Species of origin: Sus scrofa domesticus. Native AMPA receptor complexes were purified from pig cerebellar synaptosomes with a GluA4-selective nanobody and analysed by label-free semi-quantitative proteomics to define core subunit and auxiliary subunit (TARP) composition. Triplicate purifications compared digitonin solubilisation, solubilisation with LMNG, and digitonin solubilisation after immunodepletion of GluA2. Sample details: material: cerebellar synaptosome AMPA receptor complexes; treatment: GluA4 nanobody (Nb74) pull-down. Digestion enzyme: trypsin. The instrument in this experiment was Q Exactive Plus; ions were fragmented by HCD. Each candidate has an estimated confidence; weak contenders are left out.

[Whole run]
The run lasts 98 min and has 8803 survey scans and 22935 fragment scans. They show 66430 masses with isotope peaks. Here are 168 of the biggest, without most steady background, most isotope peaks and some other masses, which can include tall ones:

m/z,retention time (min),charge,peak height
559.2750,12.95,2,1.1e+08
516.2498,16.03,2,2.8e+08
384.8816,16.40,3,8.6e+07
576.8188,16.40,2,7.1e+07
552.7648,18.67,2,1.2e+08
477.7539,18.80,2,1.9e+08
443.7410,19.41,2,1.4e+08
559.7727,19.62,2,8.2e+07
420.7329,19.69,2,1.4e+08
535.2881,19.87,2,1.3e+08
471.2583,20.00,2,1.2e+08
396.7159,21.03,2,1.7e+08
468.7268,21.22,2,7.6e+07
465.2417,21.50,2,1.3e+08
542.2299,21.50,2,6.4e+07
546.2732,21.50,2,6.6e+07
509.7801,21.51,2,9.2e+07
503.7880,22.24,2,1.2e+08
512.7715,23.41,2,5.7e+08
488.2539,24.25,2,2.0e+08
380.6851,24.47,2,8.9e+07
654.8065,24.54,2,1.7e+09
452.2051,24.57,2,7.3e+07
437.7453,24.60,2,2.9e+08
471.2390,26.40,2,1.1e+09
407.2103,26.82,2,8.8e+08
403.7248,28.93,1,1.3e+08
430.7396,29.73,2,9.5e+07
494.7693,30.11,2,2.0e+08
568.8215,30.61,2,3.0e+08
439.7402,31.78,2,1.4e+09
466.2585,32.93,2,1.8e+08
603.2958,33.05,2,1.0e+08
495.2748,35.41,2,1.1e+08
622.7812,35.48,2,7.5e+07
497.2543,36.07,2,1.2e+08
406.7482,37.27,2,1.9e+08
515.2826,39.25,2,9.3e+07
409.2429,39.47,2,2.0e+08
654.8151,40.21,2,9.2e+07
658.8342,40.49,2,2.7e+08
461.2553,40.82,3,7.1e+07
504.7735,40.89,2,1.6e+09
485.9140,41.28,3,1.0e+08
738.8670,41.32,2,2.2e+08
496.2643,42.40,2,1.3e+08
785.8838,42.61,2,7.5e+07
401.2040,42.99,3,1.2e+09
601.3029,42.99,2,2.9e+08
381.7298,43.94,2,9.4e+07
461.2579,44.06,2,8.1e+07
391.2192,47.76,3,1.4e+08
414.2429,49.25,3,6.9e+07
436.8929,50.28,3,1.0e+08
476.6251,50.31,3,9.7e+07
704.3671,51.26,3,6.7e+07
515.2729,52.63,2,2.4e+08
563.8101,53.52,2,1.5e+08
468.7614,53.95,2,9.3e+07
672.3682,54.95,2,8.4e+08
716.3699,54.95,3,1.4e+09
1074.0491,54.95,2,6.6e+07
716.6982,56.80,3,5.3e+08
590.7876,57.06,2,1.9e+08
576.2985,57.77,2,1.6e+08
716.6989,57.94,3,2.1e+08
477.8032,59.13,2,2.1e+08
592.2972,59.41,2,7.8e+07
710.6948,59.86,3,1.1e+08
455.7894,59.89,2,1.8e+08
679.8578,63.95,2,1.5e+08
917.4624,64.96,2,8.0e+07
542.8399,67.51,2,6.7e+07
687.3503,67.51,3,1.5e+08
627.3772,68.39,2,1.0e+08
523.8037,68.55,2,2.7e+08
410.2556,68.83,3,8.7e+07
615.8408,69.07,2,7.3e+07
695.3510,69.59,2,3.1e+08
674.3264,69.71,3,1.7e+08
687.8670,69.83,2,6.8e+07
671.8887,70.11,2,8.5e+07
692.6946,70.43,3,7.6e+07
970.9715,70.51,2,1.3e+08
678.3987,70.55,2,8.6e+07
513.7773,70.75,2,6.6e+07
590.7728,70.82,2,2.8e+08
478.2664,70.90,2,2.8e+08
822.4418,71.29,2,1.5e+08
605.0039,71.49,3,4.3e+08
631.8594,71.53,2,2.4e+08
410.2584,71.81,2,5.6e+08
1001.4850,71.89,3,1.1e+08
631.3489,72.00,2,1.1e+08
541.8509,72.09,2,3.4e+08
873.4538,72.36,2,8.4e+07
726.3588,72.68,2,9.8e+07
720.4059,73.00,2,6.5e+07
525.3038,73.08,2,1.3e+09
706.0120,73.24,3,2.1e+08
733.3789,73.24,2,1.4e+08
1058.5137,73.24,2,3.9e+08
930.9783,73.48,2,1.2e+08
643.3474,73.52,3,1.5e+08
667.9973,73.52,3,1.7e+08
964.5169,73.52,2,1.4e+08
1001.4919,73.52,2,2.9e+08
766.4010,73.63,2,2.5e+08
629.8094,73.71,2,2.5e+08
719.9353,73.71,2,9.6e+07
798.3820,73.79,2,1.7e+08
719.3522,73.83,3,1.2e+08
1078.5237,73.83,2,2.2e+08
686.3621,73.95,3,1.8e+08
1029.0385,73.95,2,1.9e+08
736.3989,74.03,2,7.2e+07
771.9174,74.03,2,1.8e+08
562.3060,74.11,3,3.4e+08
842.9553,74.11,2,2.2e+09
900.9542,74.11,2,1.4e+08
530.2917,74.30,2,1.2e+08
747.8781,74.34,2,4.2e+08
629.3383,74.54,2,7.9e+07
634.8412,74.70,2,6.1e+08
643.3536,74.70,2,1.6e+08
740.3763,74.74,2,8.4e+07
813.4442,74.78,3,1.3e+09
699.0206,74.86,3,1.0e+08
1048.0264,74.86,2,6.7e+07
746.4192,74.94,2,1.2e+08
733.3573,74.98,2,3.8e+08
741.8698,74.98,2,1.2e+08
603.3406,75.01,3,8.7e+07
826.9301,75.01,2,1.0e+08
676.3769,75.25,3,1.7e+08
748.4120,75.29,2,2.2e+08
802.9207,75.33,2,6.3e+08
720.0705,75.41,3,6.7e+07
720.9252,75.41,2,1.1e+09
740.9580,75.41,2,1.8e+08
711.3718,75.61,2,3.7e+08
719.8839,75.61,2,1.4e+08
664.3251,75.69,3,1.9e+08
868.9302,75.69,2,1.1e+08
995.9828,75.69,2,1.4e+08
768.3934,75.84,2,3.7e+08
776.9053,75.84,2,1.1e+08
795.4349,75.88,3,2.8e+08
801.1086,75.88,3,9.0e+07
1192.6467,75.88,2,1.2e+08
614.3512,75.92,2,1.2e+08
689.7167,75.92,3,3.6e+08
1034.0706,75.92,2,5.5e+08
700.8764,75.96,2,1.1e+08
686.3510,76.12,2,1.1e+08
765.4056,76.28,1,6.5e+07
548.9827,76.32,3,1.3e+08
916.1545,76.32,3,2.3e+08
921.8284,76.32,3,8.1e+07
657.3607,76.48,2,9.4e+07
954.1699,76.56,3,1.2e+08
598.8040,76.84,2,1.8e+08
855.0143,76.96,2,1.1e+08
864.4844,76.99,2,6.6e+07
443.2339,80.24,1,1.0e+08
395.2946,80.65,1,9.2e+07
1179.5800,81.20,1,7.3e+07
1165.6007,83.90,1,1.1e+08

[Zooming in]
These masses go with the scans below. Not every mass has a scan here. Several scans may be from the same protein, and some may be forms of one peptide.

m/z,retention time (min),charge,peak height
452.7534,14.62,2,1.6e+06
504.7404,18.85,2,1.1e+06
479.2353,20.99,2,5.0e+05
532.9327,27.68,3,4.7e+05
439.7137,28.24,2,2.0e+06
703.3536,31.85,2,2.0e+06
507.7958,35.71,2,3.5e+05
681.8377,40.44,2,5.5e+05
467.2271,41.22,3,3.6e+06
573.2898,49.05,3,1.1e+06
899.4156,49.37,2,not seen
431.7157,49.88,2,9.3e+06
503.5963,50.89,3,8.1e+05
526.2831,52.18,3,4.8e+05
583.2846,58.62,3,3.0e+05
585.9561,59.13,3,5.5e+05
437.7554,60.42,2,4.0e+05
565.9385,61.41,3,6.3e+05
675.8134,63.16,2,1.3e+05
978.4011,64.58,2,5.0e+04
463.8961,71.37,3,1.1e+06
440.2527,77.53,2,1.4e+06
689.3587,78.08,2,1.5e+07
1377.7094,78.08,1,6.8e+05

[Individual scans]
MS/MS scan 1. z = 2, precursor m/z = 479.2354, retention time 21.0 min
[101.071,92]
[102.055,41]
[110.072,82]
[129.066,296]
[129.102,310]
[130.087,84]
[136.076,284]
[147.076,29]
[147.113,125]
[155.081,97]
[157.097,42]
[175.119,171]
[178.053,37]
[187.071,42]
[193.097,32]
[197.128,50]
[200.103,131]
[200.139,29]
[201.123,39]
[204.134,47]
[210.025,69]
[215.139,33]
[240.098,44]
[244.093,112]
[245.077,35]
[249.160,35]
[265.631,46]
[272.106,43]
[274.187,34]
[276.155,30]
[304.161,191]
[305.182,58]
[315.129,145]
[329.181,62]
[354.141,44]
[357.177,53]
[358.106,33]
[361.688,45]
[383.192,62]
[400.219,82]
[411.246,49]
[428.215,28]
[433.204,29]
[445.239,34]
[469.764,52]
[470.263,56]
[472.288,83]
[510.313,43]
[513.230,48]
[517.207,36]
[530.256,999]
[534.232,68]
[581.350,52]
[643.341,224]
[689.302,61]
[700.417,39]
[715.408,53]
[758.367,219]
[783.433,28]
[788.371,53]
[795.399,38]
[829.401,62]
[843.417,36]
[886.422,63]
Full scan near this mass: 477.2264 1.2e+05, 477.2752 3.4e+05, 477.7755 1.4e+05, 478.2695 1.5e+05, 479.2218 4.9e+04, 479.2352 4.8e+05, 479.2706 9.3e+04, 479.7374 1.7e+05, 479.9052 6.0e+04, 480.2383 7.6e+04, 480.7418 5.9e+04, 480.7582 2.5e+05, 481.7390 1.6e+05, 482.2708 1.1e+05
First choice: AGADLPEER (near certain, 99%)
Source protein: COMM domain-containing protein 5 (A0A481D9X1)
Assigned peaks: 175.119 (y1), 304.161 (y2), 433.204 (y3), 530.256 (y4), 265.631 (y4++), 643.341 (y5), 758.367 (y6), 829.401 (y7), 886.422 (y8), 129.066 (b2), 200.103 (b3), 315.129 (b4), 428.215 (b5), 513.230 (y4-NH3), 101.071 (a2), 400.219 (a5), 187.071 (int AD), 244.093 (int GAD), 357.177 (int GADL), 102.055 (imm(E))

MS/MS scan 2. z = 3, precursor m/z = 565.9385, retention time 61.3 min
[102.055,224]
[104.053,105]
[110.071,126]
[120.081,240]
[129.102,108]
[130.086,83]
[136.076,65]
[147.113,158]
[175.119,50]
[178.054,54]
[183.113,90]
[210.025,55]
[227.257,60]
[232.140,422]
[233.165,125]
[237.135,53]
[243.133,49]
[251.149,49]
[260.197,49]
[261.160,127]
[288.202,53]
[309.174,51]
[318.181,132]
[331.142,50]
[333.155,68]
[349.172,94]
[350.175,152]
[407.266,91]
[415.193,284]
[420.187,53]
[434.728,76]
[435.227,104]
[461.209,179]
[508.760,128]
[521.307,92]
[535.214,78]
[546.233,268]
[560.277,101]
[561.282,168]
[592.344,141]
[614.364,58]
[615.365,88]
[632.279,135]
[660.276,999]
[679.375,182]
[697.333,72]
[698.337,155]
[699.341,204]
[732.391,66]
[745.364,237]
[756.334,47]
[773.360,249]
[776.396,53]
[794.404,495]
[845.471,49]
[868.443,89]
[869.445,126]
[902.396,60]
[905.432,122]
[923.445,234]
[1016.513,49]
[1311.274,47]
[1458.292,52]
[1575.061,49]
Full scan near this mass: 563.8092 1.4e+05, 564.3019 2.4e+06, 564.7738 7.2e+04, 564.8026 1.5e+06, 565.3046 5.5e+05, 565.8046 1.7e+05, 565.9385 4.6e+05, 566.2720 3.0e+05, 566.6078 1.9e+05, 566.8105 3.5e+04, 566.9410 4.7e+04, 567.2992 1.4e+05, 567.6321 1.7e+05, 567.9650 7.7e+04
First choice: REEMNLEDSANFIK (near certain, 99%)
Source protein: Sarcoplasmic/endoplasmic reticulum calcium ATPase 2 (ATP2A2, P11607)
Assigned peaks: 147.113 (y1), 260.197 (y2), 407.266 (y3), 521.307 (y4), 261.160 (y4++), 592.344 (y5), 679.375 (y6), 794.404 (y7), 923.445 (y8), 415.193 (b3), 546.233 (b4), 660.276 (b5), 773.360 (b6), 902.396 (b7), 129.102 (y1-H2O), 130.086 (y1-NH3), 776.396 (y7-H2O), 905.432 (y8-H2O), 756.334 (b6-NH3), 632.279 (a5), 745.364 (a6), 243.133 (int LE), 333.155 (int ANF), 420.187 (int SANF), 102.055 (imm(E)), 104.053 (imm(M)), 120.081 (imm(F))

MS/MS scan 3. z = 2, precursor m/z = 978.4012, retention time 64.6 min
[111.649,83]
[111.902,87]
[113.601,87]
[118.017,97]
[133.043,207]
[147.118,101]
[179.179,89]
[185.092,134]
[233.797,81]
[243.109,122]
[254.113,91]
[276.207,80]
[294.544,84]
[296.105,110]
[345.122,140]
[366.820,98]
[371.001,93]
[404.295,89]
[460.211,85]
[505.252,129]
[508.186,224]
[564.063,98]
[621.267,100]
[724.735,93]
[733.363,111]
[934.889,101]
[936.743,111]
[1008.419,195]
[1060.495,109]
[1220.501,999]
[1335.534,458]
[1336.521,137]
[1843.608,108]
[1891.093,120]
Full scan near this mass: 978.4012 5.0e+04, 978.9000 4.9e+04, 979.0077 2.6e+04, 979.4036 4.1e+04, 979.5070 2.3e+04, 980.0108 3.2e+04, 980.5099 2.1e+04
First choice: SPC(+57.02)YIDPDC(+57.02)DLDVAC(+57.02)R (near certain, 99%)
Source protein: Aldehyde dehydrogenase family 3 member A2 (A0A8D1HL72)
Assigned peaks: 505.252 (y4), 733.363 (y6), 1008.419 (y8), 1220.501 (y10), 1335.534 (y11), 934.889 (y15++), 185.092 (b2), 345.122 (b3), 508.186 (b4), 621.267 (b5), 1336.521 (b11), 133.043 (imm(C(cam)))

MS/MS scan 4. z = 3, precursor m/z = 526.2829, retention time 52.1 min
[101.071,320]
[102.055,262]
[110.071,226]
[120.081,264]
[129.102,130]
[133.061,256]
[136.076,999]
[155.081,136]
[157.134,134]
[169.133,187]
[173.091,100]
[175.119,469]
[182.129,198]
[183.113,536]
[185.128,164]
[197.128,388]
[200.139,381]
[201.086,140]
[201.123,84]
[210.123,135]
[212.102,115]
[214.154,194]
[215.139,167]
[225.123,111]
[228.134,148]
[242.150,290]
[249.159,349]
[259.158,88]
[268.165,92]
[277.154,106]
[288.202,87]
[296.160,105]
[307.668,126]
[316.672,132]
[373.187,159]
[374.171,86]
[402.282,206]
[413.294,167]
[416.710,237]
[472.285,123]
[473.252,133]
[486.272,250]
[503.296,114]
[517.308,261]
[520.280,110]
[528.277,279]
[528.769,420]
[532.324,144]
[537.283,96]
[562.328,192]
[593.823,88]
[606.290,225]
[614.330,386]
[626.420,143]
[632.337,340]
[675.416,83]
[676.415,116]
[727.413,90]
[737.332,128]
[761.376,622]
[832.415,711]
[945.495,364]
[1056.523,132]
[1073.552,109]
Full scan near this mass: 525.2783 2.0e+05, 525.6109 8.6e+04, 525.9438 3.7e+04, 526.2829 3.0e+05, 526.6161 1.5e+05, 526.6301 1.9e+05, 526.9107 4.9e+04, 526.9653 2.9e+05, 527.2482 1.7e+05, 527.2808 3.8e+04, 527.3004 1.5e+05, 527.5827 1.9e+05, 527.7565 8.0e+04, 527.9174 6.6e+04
First choice: QVYIQLAEDDKVR (near certain, 99%)
Source protein: Transcription factor A, mitochondrial (TFAM, Q5D144)
Assigned peaks: 175.119 (y1), 402.282 (y3), 517.308 (y4), 259.158 (y4++), 316.672 (y5++), 761.376 (y6), 832.415 (y7), 416.710 (y7++), 473.252 (y8++), 1073.552 (y9), 537.283 (y9++), 593.823 (y10++), 228.134 (b2), 632.337 (b5), 945.495 (b8), 307.668 (y5-H2O++), 1056.523 (y9-NH3), 528.277 (y9-H2O++), 528.769 (y9-NH3++), 210.123 (b2-H2O), 373.187 (b3-H2O), 374.171 (b3-NH3), 486.272 (b4-H2O), 614.330 (b5-H2O), 727.413 (b6-H2O), 101.071 (a1), 200.139 (a2), 520.280 (prec-H2O+++), 157.134 (int LA-CO), 173.091 (int AE-CO), 185.128 (int LA), 201.086 (int AE), 214.154 (int IQ-CO), 242.150 (int IQ), 249.159 (int YI-CO), 277.154 (int YI), 102.055 (imm(E)), 136.076 (imm(Y))

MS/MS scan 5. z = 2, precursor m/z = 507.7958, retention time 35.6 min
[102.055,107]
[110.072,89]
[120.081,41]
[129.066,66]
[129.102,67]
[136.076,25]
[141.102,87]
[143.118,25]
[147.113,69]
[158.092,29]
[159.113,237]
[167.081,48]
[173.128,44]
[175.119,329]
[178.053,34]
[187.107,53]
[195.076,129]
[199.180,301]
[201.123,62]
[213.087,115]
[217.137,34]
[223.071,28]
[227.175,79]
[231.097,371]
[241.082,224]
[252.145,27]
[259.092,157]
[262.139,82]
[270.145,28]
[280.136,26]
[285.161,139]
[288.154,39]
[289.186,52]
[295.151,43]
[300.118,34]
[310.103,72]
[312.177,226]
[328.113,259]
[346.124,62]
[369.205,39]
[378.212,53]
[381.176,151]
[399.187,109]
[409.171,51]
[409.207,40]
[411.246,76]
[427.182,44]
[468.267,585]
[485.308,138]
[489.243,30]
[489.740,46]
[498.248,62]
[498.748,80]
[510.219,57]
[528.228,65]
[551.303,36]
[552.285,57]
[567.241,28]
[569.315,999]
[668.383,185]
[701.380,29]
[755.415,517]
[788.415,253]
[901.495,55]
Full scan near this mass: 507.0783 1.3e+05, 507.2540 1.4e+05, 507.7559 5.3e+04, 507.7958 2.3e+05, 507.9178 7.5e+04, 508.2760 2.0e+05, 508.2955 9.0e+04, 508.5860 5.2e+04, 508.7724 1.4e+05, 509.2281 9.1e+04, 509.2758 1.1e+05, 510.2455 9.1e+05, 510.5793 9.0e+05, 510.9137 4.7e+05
First choice: LLSTDPVAAK (very likely, 85%); else none of these (long shot, 15%)
Source protein: a variant or close relative of AP complex subunit beta (AP2B1, A0A8D0XCT8)
Assigned peaks: 147.113 (y1), 289.186 (y3), 485.308 (y5), 701.380 (y7), 788.415 (y8), 901.495 (y9), 227.175 (b2), 129.102 (y1-H2O), 201.123 (y2-NH3), 199.180 (a2)

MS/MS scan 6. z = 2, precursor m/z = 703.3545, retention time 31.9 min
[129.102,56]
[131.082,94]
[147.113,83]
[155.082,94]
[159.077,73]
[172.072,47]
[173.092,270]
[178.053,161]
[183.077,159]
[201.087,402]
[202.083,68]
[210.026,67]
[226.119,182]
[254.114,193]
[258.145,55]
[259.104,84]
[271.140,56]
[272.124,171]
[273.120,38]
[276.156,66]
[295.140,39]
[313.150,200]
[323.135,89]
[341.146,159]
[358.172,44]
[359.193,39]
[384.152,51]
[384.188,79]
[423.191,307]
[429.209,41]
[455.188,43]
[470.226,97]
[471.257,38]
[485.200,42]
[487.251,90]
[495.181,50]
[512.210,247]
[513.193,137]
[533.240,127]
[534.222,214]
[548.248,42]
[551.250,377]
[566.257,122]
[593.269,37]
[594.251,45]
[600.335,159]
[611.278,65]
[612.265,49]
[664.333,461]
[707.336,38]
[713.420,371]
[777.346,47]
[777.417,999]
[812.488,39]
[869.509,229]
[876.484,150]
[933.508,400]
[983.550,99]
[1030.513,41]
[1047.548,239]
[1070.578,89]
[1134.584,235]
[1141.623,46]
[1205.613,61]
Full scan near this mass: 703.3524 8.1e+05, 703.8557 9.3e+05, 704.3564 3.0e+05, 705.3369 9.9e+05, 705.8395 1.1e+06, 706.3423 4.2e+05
First choice: EAASNGVLIQM(+15.99)EK (near certain, 99%)
Source protein: Cerebellin 1 precursor (CBLN1, A8S2B8)
Assigned peaks: 147.113 (y1), 276.156 (y2), 423.191 (y3), 551.250 (y4), 664.333 (y5), 777.417 (y6), 876.484 (y7), 933.508 (y8), 1047.548 (y9), 1134.584 (y10), 1205.613 (y11), 201.087 (b2), 272.124 (b3), 129.102 (y1-H2O), 258.145 (y2-H2O), 359.193 (y3-CH4SO), 487.251 (y4-CH4SO), 533.240 (y4-H2O), 534.222 (y4-NH3), 600.335 (y5-CH4SO), 713.420 (y6-CH4SO), 812.488 (y7-CH4SO), 869.509 (y8-CH4SO), 983.550 (y9-CH4SO), 1070.578 (y10-CH4SO), 1141.623 (y11-CH4SO), 183.077 (b2-H2O), 254.114 (b3-H2O), 341.146 (b4-H2O), 455.188 (b5-H2O), 512.210 (b6-H2O), 513.193 (b6-NH3), 611.278 (b7-H2O), 612.265 (b7-NH3), 173.092 (a2), 131.082 (int AS-CO), 159.077 (int AS), 172.072 (int NG), 202.083 (int SN), 259.104 (int SNG), 271.140 (int NGV), 273.120 (int ASN), 358.172 (int SNGV)

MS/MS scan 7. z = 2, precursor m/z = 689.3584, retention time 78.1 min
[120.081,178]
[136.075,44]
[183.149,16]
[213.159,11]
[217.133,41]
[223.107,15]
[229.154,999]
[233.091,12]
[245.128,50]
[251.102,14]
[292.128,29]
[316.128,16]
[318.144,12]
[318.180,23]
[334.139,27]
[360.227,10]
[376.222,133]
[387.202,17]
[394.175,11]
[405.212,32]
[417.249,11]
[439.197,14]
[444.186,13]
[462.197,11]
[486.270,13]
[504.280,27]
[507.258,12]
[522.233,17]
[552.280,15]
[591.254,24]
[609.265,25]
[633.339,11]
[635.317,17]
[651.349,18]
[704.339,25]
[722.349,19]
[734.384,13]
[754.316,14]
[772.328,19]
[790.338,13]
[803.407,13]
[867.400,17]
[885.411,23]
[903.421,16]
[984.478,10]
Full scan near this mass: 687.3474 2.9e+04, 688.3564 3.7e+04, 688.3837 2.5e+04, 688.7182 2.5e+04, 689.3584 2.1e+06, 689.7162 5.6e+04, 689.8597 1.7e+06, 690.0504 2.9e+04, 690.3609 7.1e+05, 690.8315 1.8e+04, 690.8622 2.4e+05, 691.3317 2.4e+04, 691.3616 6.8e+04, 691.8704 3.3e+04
First choice: YSTFSGFLVFPL (very likely, 90%)
Source protein: Cerebellin 1 precursor (CBLN1, A8S2B8)
Assigned peaks: 229.154 (y2), 376.222 (y3), 251.102 (b2), 790.338 (b7), 903.421 (b8), 233.091 (b2-H2O), 334.139 (b3-H2O), 772.328 (b7-H2O), 885.411 (b8-H2O), 984.478 (b9-H2O), 223.107 (a2), 213.159 (int LV), 217.133 (int FP-CO), 245.128 (int FP), 292.128 (int FSG), 318.180 (int GFL), 360.227 (int FLV), 405.212 (int SGFL), 417.249 (int GFLV), 439.197 (int FSGF), 120.081 (imm(F)), 136.075 (imm(Y))

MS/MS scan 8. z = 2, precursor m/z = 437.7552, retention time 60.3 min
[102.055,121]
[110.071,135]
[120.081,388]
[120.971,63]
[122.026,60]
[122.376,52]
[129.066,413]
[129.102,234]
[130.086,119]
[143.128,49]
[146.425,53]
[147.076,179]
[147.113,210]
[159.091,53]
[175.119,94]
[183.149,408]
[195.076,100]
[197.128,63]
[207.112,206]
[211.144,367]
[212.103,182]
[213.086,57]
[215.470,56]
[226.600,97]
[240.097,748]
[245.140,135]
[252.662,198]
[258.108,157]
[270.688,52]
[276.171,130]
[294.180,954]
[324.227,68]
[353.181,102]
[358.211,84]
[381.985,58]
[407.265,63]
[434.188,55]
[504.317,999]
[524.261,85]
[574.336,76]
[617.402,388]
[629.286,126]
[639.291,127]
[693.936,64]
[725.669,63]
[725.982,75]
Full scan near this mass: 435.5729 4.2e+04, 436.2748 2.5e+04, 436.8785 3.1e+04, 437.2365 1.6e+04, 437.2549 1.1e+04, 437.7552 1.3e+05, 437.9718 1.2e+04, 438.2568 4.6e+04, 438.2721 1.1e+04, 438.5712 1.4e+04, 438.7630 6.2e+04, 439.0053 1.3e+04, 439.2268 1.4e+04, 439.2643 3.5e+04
First choice: EQLPIFK (very likely, 85%); else none of these (long shot, 15%)
Source protein: Transcription factor A, mitochondrial (TFAM, Q5D144)
Assigned peaks: 147.113 (y1), 294.180 (y2), 407.265 (y3), 504.317 (y4), 252.662 (y4++), 617.402 (y5), 258.108 (b2), 129.102 (y1-H2O), 130.086 (y1-NH3), 276.171 (y2-H2O), 240.097 (b2-H2O), 353.181 (b3-H2O), 102.055 (a1), 183.149 (int LP-CO), 211.144 (int LP), 324.227 (int LPI), 358.211 (int PIF), 120.081 (imm(F))

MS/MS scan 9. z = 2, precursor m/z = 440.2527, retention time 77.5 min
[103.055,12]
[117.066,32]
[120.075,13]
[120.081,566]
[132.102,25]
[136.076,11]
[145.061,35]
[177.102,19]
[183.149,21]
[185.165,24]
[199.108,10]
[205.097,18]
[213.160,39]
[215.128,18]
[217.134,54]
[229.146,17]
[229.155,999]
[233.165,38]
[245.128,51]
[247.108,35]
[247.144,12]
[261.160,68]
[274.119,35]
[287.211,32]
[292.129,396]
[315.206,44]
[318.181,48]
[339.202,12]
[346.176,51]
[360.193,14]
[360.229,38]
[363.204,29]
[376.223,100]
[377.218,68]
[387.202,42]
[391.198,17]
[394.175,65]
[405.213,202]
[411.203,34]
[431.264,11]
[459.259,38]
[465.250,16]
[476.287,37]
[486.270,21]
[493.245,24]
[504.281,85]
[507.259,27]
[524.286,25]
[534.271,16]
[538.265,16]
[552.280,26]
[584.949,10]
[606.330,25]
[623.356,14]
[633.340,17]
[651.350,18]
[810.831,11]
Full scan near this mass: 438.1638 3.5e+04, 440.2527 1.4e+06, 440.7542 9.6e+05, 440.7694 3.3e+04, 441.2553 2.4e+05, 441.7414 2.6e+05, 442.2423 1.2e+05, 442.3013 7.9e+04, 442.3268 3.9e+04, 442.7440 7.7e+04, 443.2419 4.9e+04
Against scan 7, this peptide measures about 498.21 Da lighter. The peaks in common include that scan's y2 and y3. Shifted by that mass: that scan's b7 to 292.129 (b3 here), b8 to 405.213 (b4 here).
First choice: SGFLVFPL (near certain, 99%)
Source protein: Cerebellin 1 precursor (CBLN1, A8S2B8)
Assigned peaks: 132.102 (y1), 229.155 (y2), 376.223 (y3), 145.061 (b2), 292.129 (b3), 405.213 (b4), 504.281 (b5), 651.350 (b6), 274.119 (b3-H2O), 387.202 (b4-H2O), 486.270 (b5-H2O), 633.340 (b6-H2O), 117.066 (a2), 377.218 (a4), 476.287 (a5), 623.356 (a6), 177.102 (int GF-CO), 185.165 (int LV-CO), 205.097 (int GF), 213.160 (int LV), 217.134 (int FP-CO), 233.165 (int FL-CO), 245.128 (int FP), 247.144 (int VF), 261.160 (int FL), 318.181 (int GFL), 360.229 (int FLV), 120.081 (imm(F))

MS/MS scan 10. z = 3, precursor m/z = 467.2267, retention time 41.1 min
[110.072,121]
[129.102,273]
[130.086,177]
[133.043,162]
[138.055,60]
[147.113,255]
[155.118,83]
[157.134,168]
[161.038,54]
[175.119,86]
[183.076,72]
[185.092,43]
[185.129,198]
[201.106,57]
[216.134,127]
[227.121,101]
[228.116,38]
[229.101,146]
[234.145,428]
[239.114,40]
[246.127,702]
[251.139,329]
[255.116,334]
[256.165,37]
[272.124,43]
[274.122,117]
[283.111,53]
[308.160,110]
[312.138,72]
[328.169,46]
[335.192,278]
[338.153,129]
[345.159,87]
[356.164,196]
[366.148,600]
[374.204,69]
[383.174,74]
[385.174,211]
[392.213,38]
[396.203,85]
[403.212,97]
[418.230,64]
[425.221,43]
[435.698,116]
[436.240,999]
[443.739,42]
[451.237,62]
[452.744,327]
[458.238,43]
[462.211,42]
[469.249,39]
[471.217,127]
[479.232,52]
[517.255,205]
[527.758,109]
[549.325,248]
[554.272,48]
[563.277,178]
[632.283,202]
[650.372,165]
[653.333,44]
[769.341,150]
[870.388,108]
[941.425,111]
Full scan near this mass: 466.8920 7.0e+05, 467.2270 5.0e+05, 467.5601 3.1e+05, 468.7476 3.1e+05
First choice: C(+57.02)LALATHDNPMR as its M+1 isotope (near certain, 99%)
Source protein: Sarcoplasmic/endoplasmic reticulum calcium ATPase 2 (ATP2A2, P11607)
Assigned peaks: 175.119 (y1), 403.212 (y3), 517.255 (y4), 632.283 (y5), 769.341 (y6), 385.174 (y6++), 870.388 (y7), 435.698 (y7++), 941.425 (y8), 471.217 (y8++), 527.758 (y9++), 563.277 (y10++), 274.122 (b2), 345.159 (b3), 458.238 (b4), 462.211 (y8-H2O++), 554.272 (y10-H2O++), 133.043 (a1), 246.127 (a2), 256.165 (int ALA), 110.072 (imm(H))

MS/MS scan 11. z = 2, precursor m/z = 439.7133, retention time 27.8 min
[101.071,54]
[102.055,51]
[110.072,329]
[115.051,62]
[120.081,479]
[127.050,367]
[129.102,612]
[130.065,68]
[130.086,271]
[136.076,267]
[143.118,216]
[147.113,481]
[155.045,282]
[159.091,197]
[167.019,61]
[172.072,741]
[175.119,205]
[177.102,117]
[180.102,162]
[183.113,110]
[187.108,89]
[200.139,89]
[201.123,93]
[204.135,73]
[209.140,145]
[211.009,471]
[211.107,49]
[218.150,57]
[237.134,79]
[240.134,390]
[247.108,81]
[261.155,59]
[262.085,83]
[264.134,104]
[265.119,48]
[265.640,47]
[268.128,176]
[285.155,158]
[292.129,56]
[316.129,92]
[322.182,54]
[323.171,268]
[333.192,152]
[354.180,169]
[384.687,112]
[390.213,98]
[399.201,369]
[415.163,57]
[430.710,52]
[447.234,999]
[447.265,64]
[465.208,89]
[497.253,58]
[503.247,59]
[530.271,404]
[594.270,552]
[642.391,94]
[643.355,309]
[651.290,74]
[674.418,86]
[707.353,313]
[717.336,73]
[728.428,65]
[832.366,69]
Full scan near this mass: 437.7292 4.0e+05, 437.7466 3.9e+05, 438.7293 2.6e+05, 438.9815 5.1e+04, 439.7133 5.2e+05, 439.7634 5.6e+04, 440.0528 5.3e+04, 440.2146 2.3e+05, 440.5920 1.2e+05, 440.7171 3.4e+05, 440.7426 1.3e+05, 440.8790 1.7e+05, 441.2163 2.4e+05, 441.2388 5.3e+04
First choice: GNLM(+15.99)GGWK (near certain, 99%)
Source protein: Cerebellin 1 precursor (CBLN1, A8S2B8)
Assigned peaks: 147.113 (y1), 333.192 (y2), 390.213 (y3), 447.234 (y4), 594.270 (y5), 707.353 (y6), 354.180 (y6++), 172.072 (b2), 285.155 (b3), 129.102 (y1-H2O), 130.086 (y1-NH3), 530.271 (y5-CH4SO), 643.355 (y6-CH4SO), 322.182 (y6-CH4SO++), 155.045 (b2-NH3), 268.128 (b3-NH3), 415.163 (b4-NH3), 430.710 (prec-H2O++), 262.085 (int M(+15.99)GG), 159.091 (imm(W))

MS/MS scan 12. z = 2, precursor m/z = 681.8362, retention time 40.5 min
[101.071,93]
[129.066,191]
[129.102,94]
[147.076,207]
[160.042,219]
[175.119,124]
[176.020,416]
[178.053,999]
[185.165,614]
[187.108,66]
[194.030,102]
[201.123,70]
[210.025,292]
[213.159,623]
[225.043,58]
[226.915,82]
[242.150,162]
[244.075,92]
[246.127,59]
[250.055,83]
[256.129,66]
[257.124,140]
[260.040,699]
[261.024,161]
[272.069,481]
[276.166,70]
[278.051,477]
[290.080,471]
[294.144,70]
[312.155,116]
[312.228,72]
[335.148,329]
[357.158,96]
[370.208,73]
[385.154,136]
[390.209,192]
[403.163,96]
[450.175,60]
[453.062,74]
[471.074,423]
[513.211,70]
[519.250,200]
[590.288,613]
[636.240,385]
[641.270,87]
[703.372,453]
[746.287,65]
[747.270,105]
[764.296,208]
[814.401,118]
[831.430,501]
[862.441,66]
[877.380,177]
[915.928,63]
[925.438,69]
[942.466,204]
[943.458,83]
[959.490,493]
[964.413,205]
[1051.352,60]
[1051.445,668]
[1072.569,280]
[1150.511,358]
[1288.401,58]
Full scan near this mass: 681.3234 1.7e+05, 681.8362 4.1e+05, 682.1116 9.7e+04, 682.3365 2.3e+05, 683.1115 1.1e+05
First choice: LVVSSLQGEDC(+57.02)R (near certain, 99%)
Source protein: COMM domain-containing protein 5 (A0A481D9X1)
Assigned peaks: 175.119 (y1), 335.148 (y2), 450.175 (y3), 636.240 (y5), 764.296 (y6), 877.380 (y7), 964.413 (y8), 1051.445 (y9), 1150.511 (y10), 213.159 (b2), 312.228 (b3), 746.287 (y6-H2O), 747.270 (y6-NH3), 185.165 (a2), 101.071 (imm(Q))

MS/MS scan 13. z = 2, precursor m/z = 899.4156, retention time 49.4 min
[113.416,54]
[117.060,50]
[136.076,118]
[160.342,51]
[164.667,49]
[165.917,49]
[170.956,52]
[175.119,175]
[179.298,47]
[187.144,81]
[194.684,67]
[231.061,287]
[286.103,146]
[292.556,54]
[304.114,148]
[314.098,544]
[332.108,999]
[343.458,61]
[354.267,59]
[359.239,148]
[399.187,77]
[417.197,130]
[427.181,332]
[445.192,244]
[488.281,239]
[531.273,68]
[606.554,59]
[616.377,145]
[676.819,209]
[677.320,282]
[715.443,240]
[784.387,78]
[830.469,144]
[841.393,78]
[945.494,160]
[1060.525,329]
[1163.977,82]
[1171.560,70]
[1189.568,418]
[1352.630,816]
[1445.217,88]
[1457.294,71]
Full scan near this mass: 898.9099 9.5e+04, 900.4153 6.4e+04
First choice: DDTIYEDDDVKEAIR as its M+1 isotope (near certain, 99%)
Source protein: Cytochrome b-c1 complex subunit 7 (UQCRB, A0A4X1U2M7)
Assigned peaks: 175.119 (y1), 359.239 (y3), 488.281 (y4), 616.377 (y5), 715.443 (y6), 830.469 (y7), 945.494 (y8), 1060.525 (y9), 1189.568 (y10), 1352.630 (y11), 676.819 (y11++), 841.393 (y14++), 231.061 (b2), 332.108 (b3), 445.192 (b4), 1171.560 (y10-H2O), 314.098 (b3-H2O), 427.181 (b4-H2O), 304.114 (a3), 417.197 (a4), 136.076 (imm(Y)), 677.320 (y11++ 13C)

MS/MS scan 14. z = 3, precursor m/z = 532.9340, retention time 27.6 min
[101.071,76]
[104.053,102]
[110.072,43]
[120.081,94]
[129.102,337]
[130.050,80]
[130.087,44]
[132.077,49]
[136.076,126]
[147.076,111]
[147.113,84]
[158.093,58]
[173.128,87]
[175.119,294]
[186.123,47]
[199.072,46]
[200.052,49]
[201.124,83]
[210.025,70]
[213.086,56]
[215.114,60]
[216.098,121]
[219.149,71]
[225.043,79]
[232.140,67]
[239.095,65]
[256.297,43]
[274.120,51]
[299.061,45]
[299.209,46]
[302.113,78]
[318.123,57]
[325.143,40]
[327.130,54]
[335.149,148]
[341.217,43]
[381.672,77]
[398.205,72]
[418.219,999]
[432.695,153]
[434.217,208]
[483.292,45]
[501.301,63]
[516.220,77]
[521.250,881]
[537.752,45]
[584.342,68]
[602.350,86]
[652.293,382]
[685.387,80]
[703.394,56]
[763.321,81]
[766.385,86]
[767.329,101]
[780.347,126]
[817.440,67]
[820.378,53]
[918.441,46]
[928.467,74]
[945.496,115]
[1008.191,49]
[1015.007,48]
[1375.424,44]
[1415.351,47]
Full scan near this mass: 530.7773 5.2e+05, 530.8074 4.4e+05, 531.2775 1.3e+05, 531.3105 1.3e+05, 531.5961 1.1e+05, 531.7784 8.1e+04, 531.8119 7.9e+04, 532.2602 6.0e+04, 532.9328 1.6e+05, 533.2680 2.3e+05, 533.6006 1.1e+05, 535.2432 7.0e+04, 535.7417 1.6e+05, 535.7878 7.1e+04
First choice: KTGTLTTNQMSVC(+57.02)R (near certain, 99%)
Source protein: Sarcoplasmic/endoplasmic reticulum calcium ATPase 2 (ATP2A2, P11607) (or a close relative)
Assigned peaks: 175.119 (y1), 335.149 (y2), 434.217 (y3), 521.250 (y4), 652.293 (y5), 780.347 (y6), 501.301 (b5), 602.350 (b6), 703.394 (b7), 817.440 (b8), 945.496 (b9), 158.093 (y1-NH3), 318.123 (y2-NH3), 763.321 (y6-NH3), 381.672 (y6-H2O++), 483.292 (b5-H2O), 584.342 (b6-H2O), 685.387 (b7-H2O), 928.467 (b9-NH3), 216.098 (int TN), 101.071 (imm(Q)), 104.053 (imm(M))

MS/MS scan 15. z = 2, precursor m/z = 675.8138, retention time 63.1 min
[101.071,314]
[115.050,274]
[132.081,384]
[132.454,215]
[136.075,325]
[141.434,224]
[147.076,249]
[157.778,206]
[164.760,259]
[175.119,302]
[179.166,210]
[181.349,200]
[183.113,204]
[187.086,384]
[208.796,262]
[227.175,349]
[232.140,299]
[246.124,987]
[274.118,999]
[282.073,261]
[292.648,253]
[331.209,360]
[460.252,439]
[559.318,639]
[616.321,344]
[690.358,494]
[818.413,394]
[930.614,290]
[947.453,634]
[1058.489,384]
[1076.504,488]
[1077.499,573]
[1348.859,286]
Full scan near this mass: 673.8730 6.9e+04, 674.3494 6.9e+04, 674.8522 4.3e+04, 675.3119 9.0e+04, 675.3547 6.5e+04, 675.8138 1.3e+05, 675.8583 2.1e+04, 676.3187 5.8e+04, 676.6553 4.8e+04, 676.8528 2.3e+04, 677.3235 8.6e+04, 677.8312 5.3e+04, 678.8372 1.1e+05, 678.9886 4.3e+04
First choice: SWEEQMVEVGR as its M+1 isotope (near certain, 99%)
Source protein: Transcription factor A, mitochondrial (TFAM, Q5D144)
Assigned peaks: 175.119 (y1), 232.140 (y2), 331.209 (y3), 460.252 (y4), 559.318 (y5), 690.358 (y6), 818.413 (y7), 947.453 (y8), 1076.504 (y9), 274.118 (b2), 1058.489 (y9-H2O), 246.124 (a2), 101.071 (imm(Q)), 1077.499 (y9 13C)

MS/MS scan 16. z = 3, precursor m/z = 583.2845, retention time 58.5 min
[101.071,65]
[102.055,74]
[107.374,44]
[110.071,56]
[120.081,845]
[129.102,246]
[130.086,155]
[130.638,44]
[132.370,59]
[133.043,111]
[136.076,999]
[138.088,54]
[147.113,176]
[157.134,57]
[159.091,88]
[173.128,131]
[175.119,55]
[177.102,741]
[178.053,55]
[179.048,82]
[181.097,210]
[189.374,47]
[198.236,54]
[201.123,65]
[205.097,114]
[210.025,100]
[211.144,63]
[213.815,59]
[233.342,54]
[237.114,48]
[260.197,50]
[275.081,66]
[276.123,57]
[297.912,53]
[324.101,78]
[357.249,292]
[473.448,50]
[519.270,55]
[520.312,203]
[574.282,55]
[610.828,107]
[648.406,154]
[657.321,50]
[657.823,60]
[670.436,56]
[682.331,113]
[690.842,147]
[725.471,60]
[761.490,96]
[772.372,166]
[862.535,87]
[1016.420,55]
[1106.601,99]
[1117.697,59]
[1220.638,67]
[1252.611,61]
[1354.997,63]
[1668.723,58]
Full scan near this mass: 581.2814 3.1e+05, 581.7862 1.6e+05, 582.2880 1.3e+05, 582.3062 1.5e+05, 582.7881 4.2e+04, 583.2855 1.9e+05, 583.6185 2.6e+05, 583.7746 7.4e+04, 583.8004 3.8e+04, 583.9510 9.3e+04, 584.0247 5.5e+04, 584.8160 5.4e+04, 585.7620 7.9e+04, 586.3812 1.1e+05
First choice: GFYC(+57.02)NDETIKYPLK (near certain, 99%)
Source protein: Phospholipid phosphatase 3 (PLPP3, A0A8D1VLG0)
Assigned peaks: 147.113 (y1), 260.197 (y2), 357.249 (y3), 520.312 (y4), 648.406 (y5), 761.490 (y6), 862.535 (y7), 1106.601 (y9), 610.828 (y10++), 690.842 (y11++), 772.372 (y12++), 205.097 (b2), 129.102 (y1-H2O), 130.086 (y1-NH3), 682.331 (y11-NH3++), 177.102 (a2), 211.144 (int PL), 275.081 (int C(+57.02)N), 324.101 (int YC(+57.02)), 102.055 (imm(E)), 120.081 (imm(F)), 133.043 (imm(C(cam))), 136.076 (imm(Y))

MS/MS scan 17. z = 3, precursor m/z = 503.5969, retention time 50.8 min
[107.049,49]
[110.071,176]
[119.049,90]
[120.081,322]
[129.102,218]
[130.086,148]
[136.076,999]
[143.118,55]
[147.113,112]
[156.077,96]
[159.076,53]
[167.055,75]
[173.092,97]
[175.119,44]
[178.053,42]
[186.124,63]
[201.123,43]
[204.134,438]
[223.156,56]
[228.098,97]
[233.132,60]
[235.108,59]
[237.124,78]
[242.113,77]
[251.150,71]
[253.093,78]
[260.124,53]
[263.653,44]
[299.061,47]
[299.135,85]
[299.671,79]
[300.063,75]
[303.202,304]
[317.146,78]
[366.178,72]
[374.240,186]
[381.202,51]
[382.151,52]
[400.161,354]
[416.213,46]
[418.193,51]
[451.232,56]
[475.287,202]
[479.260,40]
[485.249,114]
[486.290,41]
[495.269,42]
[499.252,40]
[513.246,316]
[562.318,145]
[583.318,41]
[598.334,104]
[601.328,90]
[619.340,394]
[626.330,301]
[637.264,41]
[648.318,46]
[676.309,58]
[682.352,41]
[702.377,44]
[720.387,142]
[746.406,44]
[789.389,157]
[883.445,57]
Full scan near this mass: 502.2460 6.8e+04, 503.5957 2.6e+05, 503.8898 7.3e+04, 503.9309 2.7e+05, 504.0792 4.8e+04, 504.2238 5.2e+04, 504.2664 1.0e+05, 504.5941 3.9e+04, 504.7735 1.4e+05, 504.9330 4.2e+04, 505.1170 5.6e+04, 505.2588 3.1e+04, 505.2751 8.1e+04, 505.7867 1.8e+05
First choice: FDHILYTGSTAVGK (near certain, 99%)
Source protein: Aldehyde dehydrogenase family 3 member A2 (A0A8D1HL72)
Assigned peaks: 147.113 (y1), 204.134 (y2), 303.202 (y3), 374.240 (y4), 475.287 (y5), 562.318 (y6), 619.340 (y7), 720.387 (y8), 883.445 (y9), 400.161 (b3), 513.246 (b4), 626.330 (b5), 789.389 (b6), 129.102 (y1-H2O), 130.086 (y1-NH3), 186.124 (y2-H2O), 601.328 (y7-H2O), 702.377 (y8-H2O), 382.151 (b3-H2O), 235.108 (a2), 485.249 (a4), 598.334 (a5), 159.076 (int TG), 173.092 (int TA), 223.156 (int HI-CO), 242.113 (int STA-H2O), 251.150 (int HI), 253.093 (int DH), 260.124 (int STA), 317.146 (int GSTA), 366.178 (int DHI), 479.260 (int DHIL), 110.071 (imm(H)), 120.081 (imm(F)), 136.076 (imm(Y))

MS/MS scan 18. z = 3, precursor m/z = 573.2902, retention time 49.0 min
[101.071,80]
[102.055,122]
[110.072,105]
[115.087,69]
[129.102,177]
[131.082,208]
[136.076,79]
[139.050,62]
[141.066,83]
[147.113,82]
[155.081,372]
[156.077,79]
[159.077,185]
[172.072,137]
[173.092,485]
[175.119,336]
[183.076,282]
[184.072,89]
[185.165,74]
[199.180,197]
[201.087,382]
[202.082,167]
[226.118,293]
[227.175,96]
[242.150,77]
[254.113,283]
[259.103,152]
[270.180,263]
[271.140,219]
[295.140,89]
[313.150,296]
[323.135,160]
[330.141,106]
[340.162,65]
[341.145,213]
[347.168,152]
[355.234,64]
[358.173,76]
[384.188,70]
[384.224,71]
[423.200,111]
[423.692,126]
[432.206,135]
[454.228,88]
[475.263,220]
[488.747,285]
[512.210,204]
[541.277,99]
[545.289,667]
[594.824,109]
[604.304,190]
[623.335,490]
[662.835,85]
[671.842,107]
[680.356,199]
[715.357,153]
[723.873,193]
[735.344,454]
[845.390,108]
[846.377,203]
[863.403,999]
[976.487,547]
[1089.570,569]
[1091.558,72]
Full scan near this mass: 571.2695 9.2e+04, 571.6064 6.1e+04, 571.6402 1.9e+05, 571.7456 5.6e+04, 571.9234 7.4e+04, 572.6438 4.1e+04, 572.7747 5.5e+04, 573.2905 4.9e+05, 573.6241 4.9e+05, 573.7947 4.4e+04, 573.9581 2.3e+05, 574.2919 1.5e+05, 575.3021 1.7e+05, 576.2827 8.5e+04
Against scan 6, this peptide measures about 312.15 Da heavier. The peaks in common include scan 6's b2. Shifted by that mass: scan 6's y3 to 735.344 (y6 here), y4 to 863.403 (y7 here), y5 to 976.487 (y8 here), y6 to 1089.570 (y9 here).
First choice: EAASNGVLIQMEKGDR (near certain, 99%)
Source protein: Cerebellin 1 precursor (CBLN1, A8S2B8)
Assigned peaks: 175.119 (y1), 347.168 (y3), 475.263 (y4), 604.304 (y5), 735.344 (y6), 863.403 (y7), 432.206 (y7++), 976.487 (y8), 488.747 (y8++), 1089.570 (y9), 545.289 (y9++), 594.824 (y10++), 623.335 (y11++), 680.356 (y12++), 723.873 (y13++), 201.087 (b2), 330.141 (y3-NH3), 845.390 (y7-H2O), 846.377 (y7-NH3), 423.200 (y7-H2O++), 423.692 (y7-NH3++), 671.842 (y12-NH3++), 715.357 (y13-NH3++), 183.076 (b2-H2O), 254.113 (b3-H2O), 341.145 (b4-H2O), 512.210 (b6-H2O), 102.055 (a1), 173.092 (a2), 131.082 (int AS-CO), 141.066 (int AS-H2O), 159.077 (int AS), 172.072 (int NG), 184.072 (int SN-H2O), 199.180 (int LI-CO), 202.082 (int SN), 227.175 (int LI), 242.150 (int IQ), 259.103 (int SNG), 270.180 (int GVL), 271.140 (int NGV), 355.234 (int LIQ), 358.173 (int SNGV), 384.224 (int NGVL), 101.071 (imm(Q))

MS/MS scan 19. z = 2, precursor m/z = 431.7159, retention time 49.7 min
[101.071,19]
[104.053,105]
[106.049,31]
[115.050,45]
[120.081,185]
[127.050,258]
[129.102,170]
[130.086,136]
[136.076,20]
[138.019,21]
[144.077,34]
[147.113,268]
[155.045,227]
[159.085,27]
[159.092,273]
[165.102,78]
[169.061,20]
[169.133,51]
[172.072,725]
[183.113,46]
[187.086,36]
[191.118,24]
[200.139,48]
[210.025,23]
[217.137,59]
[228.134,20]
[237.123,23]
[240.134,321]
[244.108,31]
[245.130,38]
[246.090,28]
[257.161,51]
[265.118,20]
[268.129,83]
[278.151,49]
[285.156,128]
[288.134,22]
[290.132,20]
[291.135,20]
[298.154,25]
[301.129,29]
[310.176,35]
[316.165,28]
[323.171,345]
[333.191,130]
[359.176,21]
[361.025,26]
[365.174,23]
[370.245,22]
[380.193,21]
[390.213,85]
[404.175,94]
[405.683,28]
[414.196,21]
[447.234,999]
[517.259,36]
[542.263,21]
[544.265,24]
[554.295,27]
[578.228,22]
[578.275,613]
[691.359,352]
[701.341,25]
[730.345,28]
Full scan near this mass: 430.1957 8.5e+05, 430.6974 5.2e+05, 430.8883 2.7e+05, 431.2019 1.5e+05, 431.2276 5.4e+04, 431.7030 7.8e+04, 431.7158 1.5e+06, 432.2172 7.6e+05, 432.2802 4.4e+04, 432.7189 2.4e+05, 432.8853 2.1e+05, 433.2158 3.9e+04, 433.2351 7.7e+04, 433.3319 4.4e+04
Compared with scan 11, this peptide measures about 15.99 Da lighter. Shared peaks include that scan's b2, b3, y1, y2, y3 and y4. Shifted by that mass: that scan's y5 to 578.275, y6 to 691.359.
First choice: GNLMGGWK (near certain, 99%)
Source protein: Cerebellin 1 precursor (CBLN1, A8S2B8)
Assigned peaks: 147.113 (y1), 333.191 (y2), 390.213 (y3), 447.234 (y4), 578.275 (y5), 691.359 (y6), 172.072 (b2), 285.156 (b3), 129.102 (y1-H2O), 130.086 (y1-NH3), 316.165 (y2-NH3), 155.045 (b2-NH3), 268.129 (b3-NH3), 144.077 (a2), 257.161 (a3), 115.050 (int GG), 200.139 (int NL-CO), 217.137 (int LM-CO), 228.134 (int NL), 244.108 (int GW), 245.130 (int LM), 246.090 (int MGG), 301.129 (int GGW), 359.176 (int NLM), 104.053 (imm(M)), 159.092 (imm(W))

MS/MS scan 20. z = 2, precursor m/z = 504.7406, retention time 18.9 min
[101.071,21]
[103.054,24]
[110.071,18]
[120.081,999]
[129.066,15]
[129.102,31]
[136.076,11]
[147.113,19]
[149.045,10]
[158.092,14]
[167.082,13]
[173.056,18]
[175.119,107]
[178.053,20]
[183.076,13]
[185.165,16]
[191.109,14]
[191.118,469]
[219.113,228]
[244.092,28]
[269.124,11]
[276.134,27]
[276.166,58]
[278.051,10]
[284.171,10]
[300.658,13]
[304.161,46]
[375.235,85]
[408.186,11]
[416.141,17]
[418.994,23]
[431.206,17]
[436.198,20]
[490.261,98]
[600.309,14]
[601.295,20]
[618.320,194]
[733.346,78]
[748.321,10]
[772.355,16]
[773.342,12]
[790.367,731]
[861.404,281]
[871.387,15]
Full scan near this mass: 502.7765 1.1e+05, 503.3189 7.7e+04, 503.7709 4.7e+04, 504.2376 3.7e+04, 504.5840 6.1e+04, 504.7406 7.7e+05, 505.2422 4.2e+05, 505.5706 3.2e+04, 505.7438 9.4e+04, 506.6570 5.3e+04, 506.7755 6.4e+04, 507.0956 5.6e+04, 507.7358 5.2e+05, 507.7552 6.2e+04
First choice: FAGDQDVTR (near certain, 99%)
Source protein: Cerebellin 1 precursor (CBLN1, A8S2B8)
Assigned peaks: 175.119 (y1), 276.166 (y2), 375.235 (y3), 490.261 (y4), 618.320 (y5), 733.346 (y6), 790.367 (y7), 861.404 (y8), 431.206 (y8++), 219.113 (b2), 276.134 (b3), 158.092 (y1-NH3), 600.309 (y5-H2O), 601.295 (y5-NH3), 300.658 (y5-H2O++), 772.355 (y7-H2O), 773.342 (y7-NH3), 191.118 (a2), 129.066 (int AG), 173.056 (int GD), 244.092 (int DQ), 416.141 (int GDQD), 101.071 (imm(Q)), 120.081 (imm(F))

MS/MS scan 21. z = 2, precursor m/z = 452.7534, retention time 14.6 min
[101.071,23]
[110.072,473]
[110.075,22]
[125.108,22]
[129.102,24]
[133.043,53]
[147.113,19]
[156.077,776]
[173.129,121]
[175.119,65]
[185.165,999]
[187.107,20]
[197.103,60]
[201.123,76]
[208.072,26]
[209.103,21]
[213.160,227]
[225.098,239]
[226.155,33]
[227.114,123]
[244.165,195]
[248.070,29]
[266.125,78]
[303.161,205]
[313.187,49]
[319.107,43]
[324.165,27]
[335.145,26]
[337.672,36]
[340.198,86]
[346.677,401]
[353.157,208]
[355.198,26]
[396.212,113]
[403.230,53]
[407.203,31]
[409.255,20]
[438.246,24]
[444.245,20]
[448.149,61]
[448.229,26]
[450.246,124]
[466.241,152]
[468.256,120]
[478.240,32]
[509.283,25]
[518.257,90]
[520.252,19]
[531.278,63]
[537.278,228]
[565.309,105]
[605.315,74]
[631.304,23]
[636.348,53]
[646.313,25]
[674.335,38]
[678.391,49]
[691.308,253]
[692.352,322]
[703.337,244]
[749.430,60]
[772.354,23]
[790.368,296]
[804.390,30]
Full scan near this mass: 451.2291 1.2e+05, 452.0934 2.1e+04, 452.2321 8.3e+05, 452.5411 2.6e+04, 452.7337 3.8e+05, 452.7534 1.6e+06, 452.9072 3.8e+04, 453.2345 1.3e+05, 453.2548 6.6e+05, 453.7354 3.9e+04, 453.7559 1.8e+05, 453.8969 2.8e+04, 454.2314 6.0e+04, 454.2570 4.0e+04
First choice: LVSHQLAH (near certain, 99%)
Source protein: Cytochrome c oxidase subunit 5B, mitochondrial (COX5B, Q5S3G4)
Assigned peaks: 156.077 (y1), 227.114 (y2), 340.198 (y3), 468.256 (y4), 605.315 (y5), 303.161 (y5++), 692.352 (y6), 346.677 (y6++), 396.212 (y7++), 213.160 (b2), 565.309 (b5), 678.391 (b6), 749.430 (b7), 209.103 (y2-H2O), 450.246 (y4-H2O), 674.335 (y6-H2O), 337.672 (y6-H2O++), 185.165 (a2), 444.245 (prec-NH3++), 187.107 (int VS), 197.103 (int SH-CO), 225.098 (int SH), 266.125 (int HQ), 313.187 (int QLA), 324.165 (int VSH), 335.145 (int SHQ-H2O), 353.157 (int SHQ), 466.241 (int SHQL), 101.071 (imm(Q)), 110.072 (imm(H))
Probably mixed in: LSGQDVER (2+), giving 175.119 (y1), 201.123 (b2), 403.230 (y3), 518.257 (y4), 646.313 (y5), 703.337 (y6), 790.368 (y7)

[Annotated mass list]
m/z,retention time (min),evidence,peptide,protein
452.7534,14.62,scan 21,LVSHQLAH,COX5B
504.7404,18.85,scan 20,FAGDQDVTR,CBLN1
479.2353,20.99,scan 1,AGADLPEER,COMM domain-containing protein 5 (A0A481D9X1)
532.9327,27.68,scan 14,KTGTLTTNQMSVC(+57.02)R,ATP2A2 (or a close relative)
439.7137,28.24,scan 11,GNLM(+15.99)GGWK,CBLN1
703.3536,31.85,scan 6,EAASNGVLIQM(+15.99)EK,CBLN1
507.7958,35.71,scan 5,LLSTDPVAAK,a variant or close relative of AP2B1
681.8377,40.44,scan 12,LVVSSLQGEDC(+57.02)R,COMM domain-containing protein 5 (A0A481D9X1)
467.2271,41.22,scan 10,C(+57.02)LALATHDNPMR as its M+1 isotope,ATP2A2
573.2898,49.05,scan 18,EAASNGVLIQMEKGDR,CBLN1
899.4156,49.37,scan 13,DDTIYEDDDVKEAIR as its M+1 isotope,UQCRB
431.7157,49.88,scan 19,GNLMGGWK,CBLN1
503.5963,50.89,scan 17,FDHILYTGSTAVGK,Aldehyde dehydrogenase family 3 member A2 (A0A8D1HL72)
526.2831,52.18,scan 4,QVYIQLAEDDKVR,TFAM
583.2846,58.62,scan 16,GFYC(+57.02)NDETIKYPLK,PLPP3
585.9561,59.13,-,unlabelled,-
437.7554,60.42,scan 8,EQLPIFK,TFAM
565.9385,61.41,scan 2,REEMNLEDSANFIK,ATP2A2
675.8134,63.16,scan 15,SWEEQMVEVGR as its M+1 isotope,TFAM
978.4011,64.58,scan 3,SPC(+57.02)YIDPDC(+57.02)DLDVAC(+57.02)R,Aldehyde dehydrogenase family 3 member A2 (A0A8D1HL72)
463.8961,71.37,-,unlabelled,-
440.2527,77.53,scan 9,SGFLVFPL,CBLN1
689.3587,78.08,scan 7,YSTFSGFLVFPL,CBLN1
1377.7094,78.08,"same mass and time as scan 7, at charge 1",YSTFSGFLVFPL,CBLN1

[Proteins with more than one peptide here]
- Scans 1 and 12: 2 peptides of COMM domain-containing protein 5 (A0A481D9X1). These scans cover residues 92-103 and 111-119 of its 262 residues.
- Scans 2, 10 and 14: 3 peptides of Sarcoplasmic/endoplasmic reticulum calcium ATPase 2 (ATP2A2, P11607). These scans cover residues 352-365 and 560-585 of its 1042 residues. 1 of the peptides could also come from a close relative.
- Scans 3 and 17: 2 peptides of Aldehyde dehydrogenase family 3 member A2 (A0A8D1HL72). These scans cover residues 255-268 and 289-304 of its 578 residues.
- Scans 4, 8 and 15: 3 peptides of Transcription factor A, mitochondrial (TFAM, Q5D144). These scans cover residues 63-69, 198-210 and 217-227 of its 246 residues.
- Scans 6, 7, 9, 11, 18, 19 and 20: 6 peptides of Cerebellin 1 precursor (CBLN1, A8S2B8). These scans cover residues 142-166 and 174-193 of its 193 residues.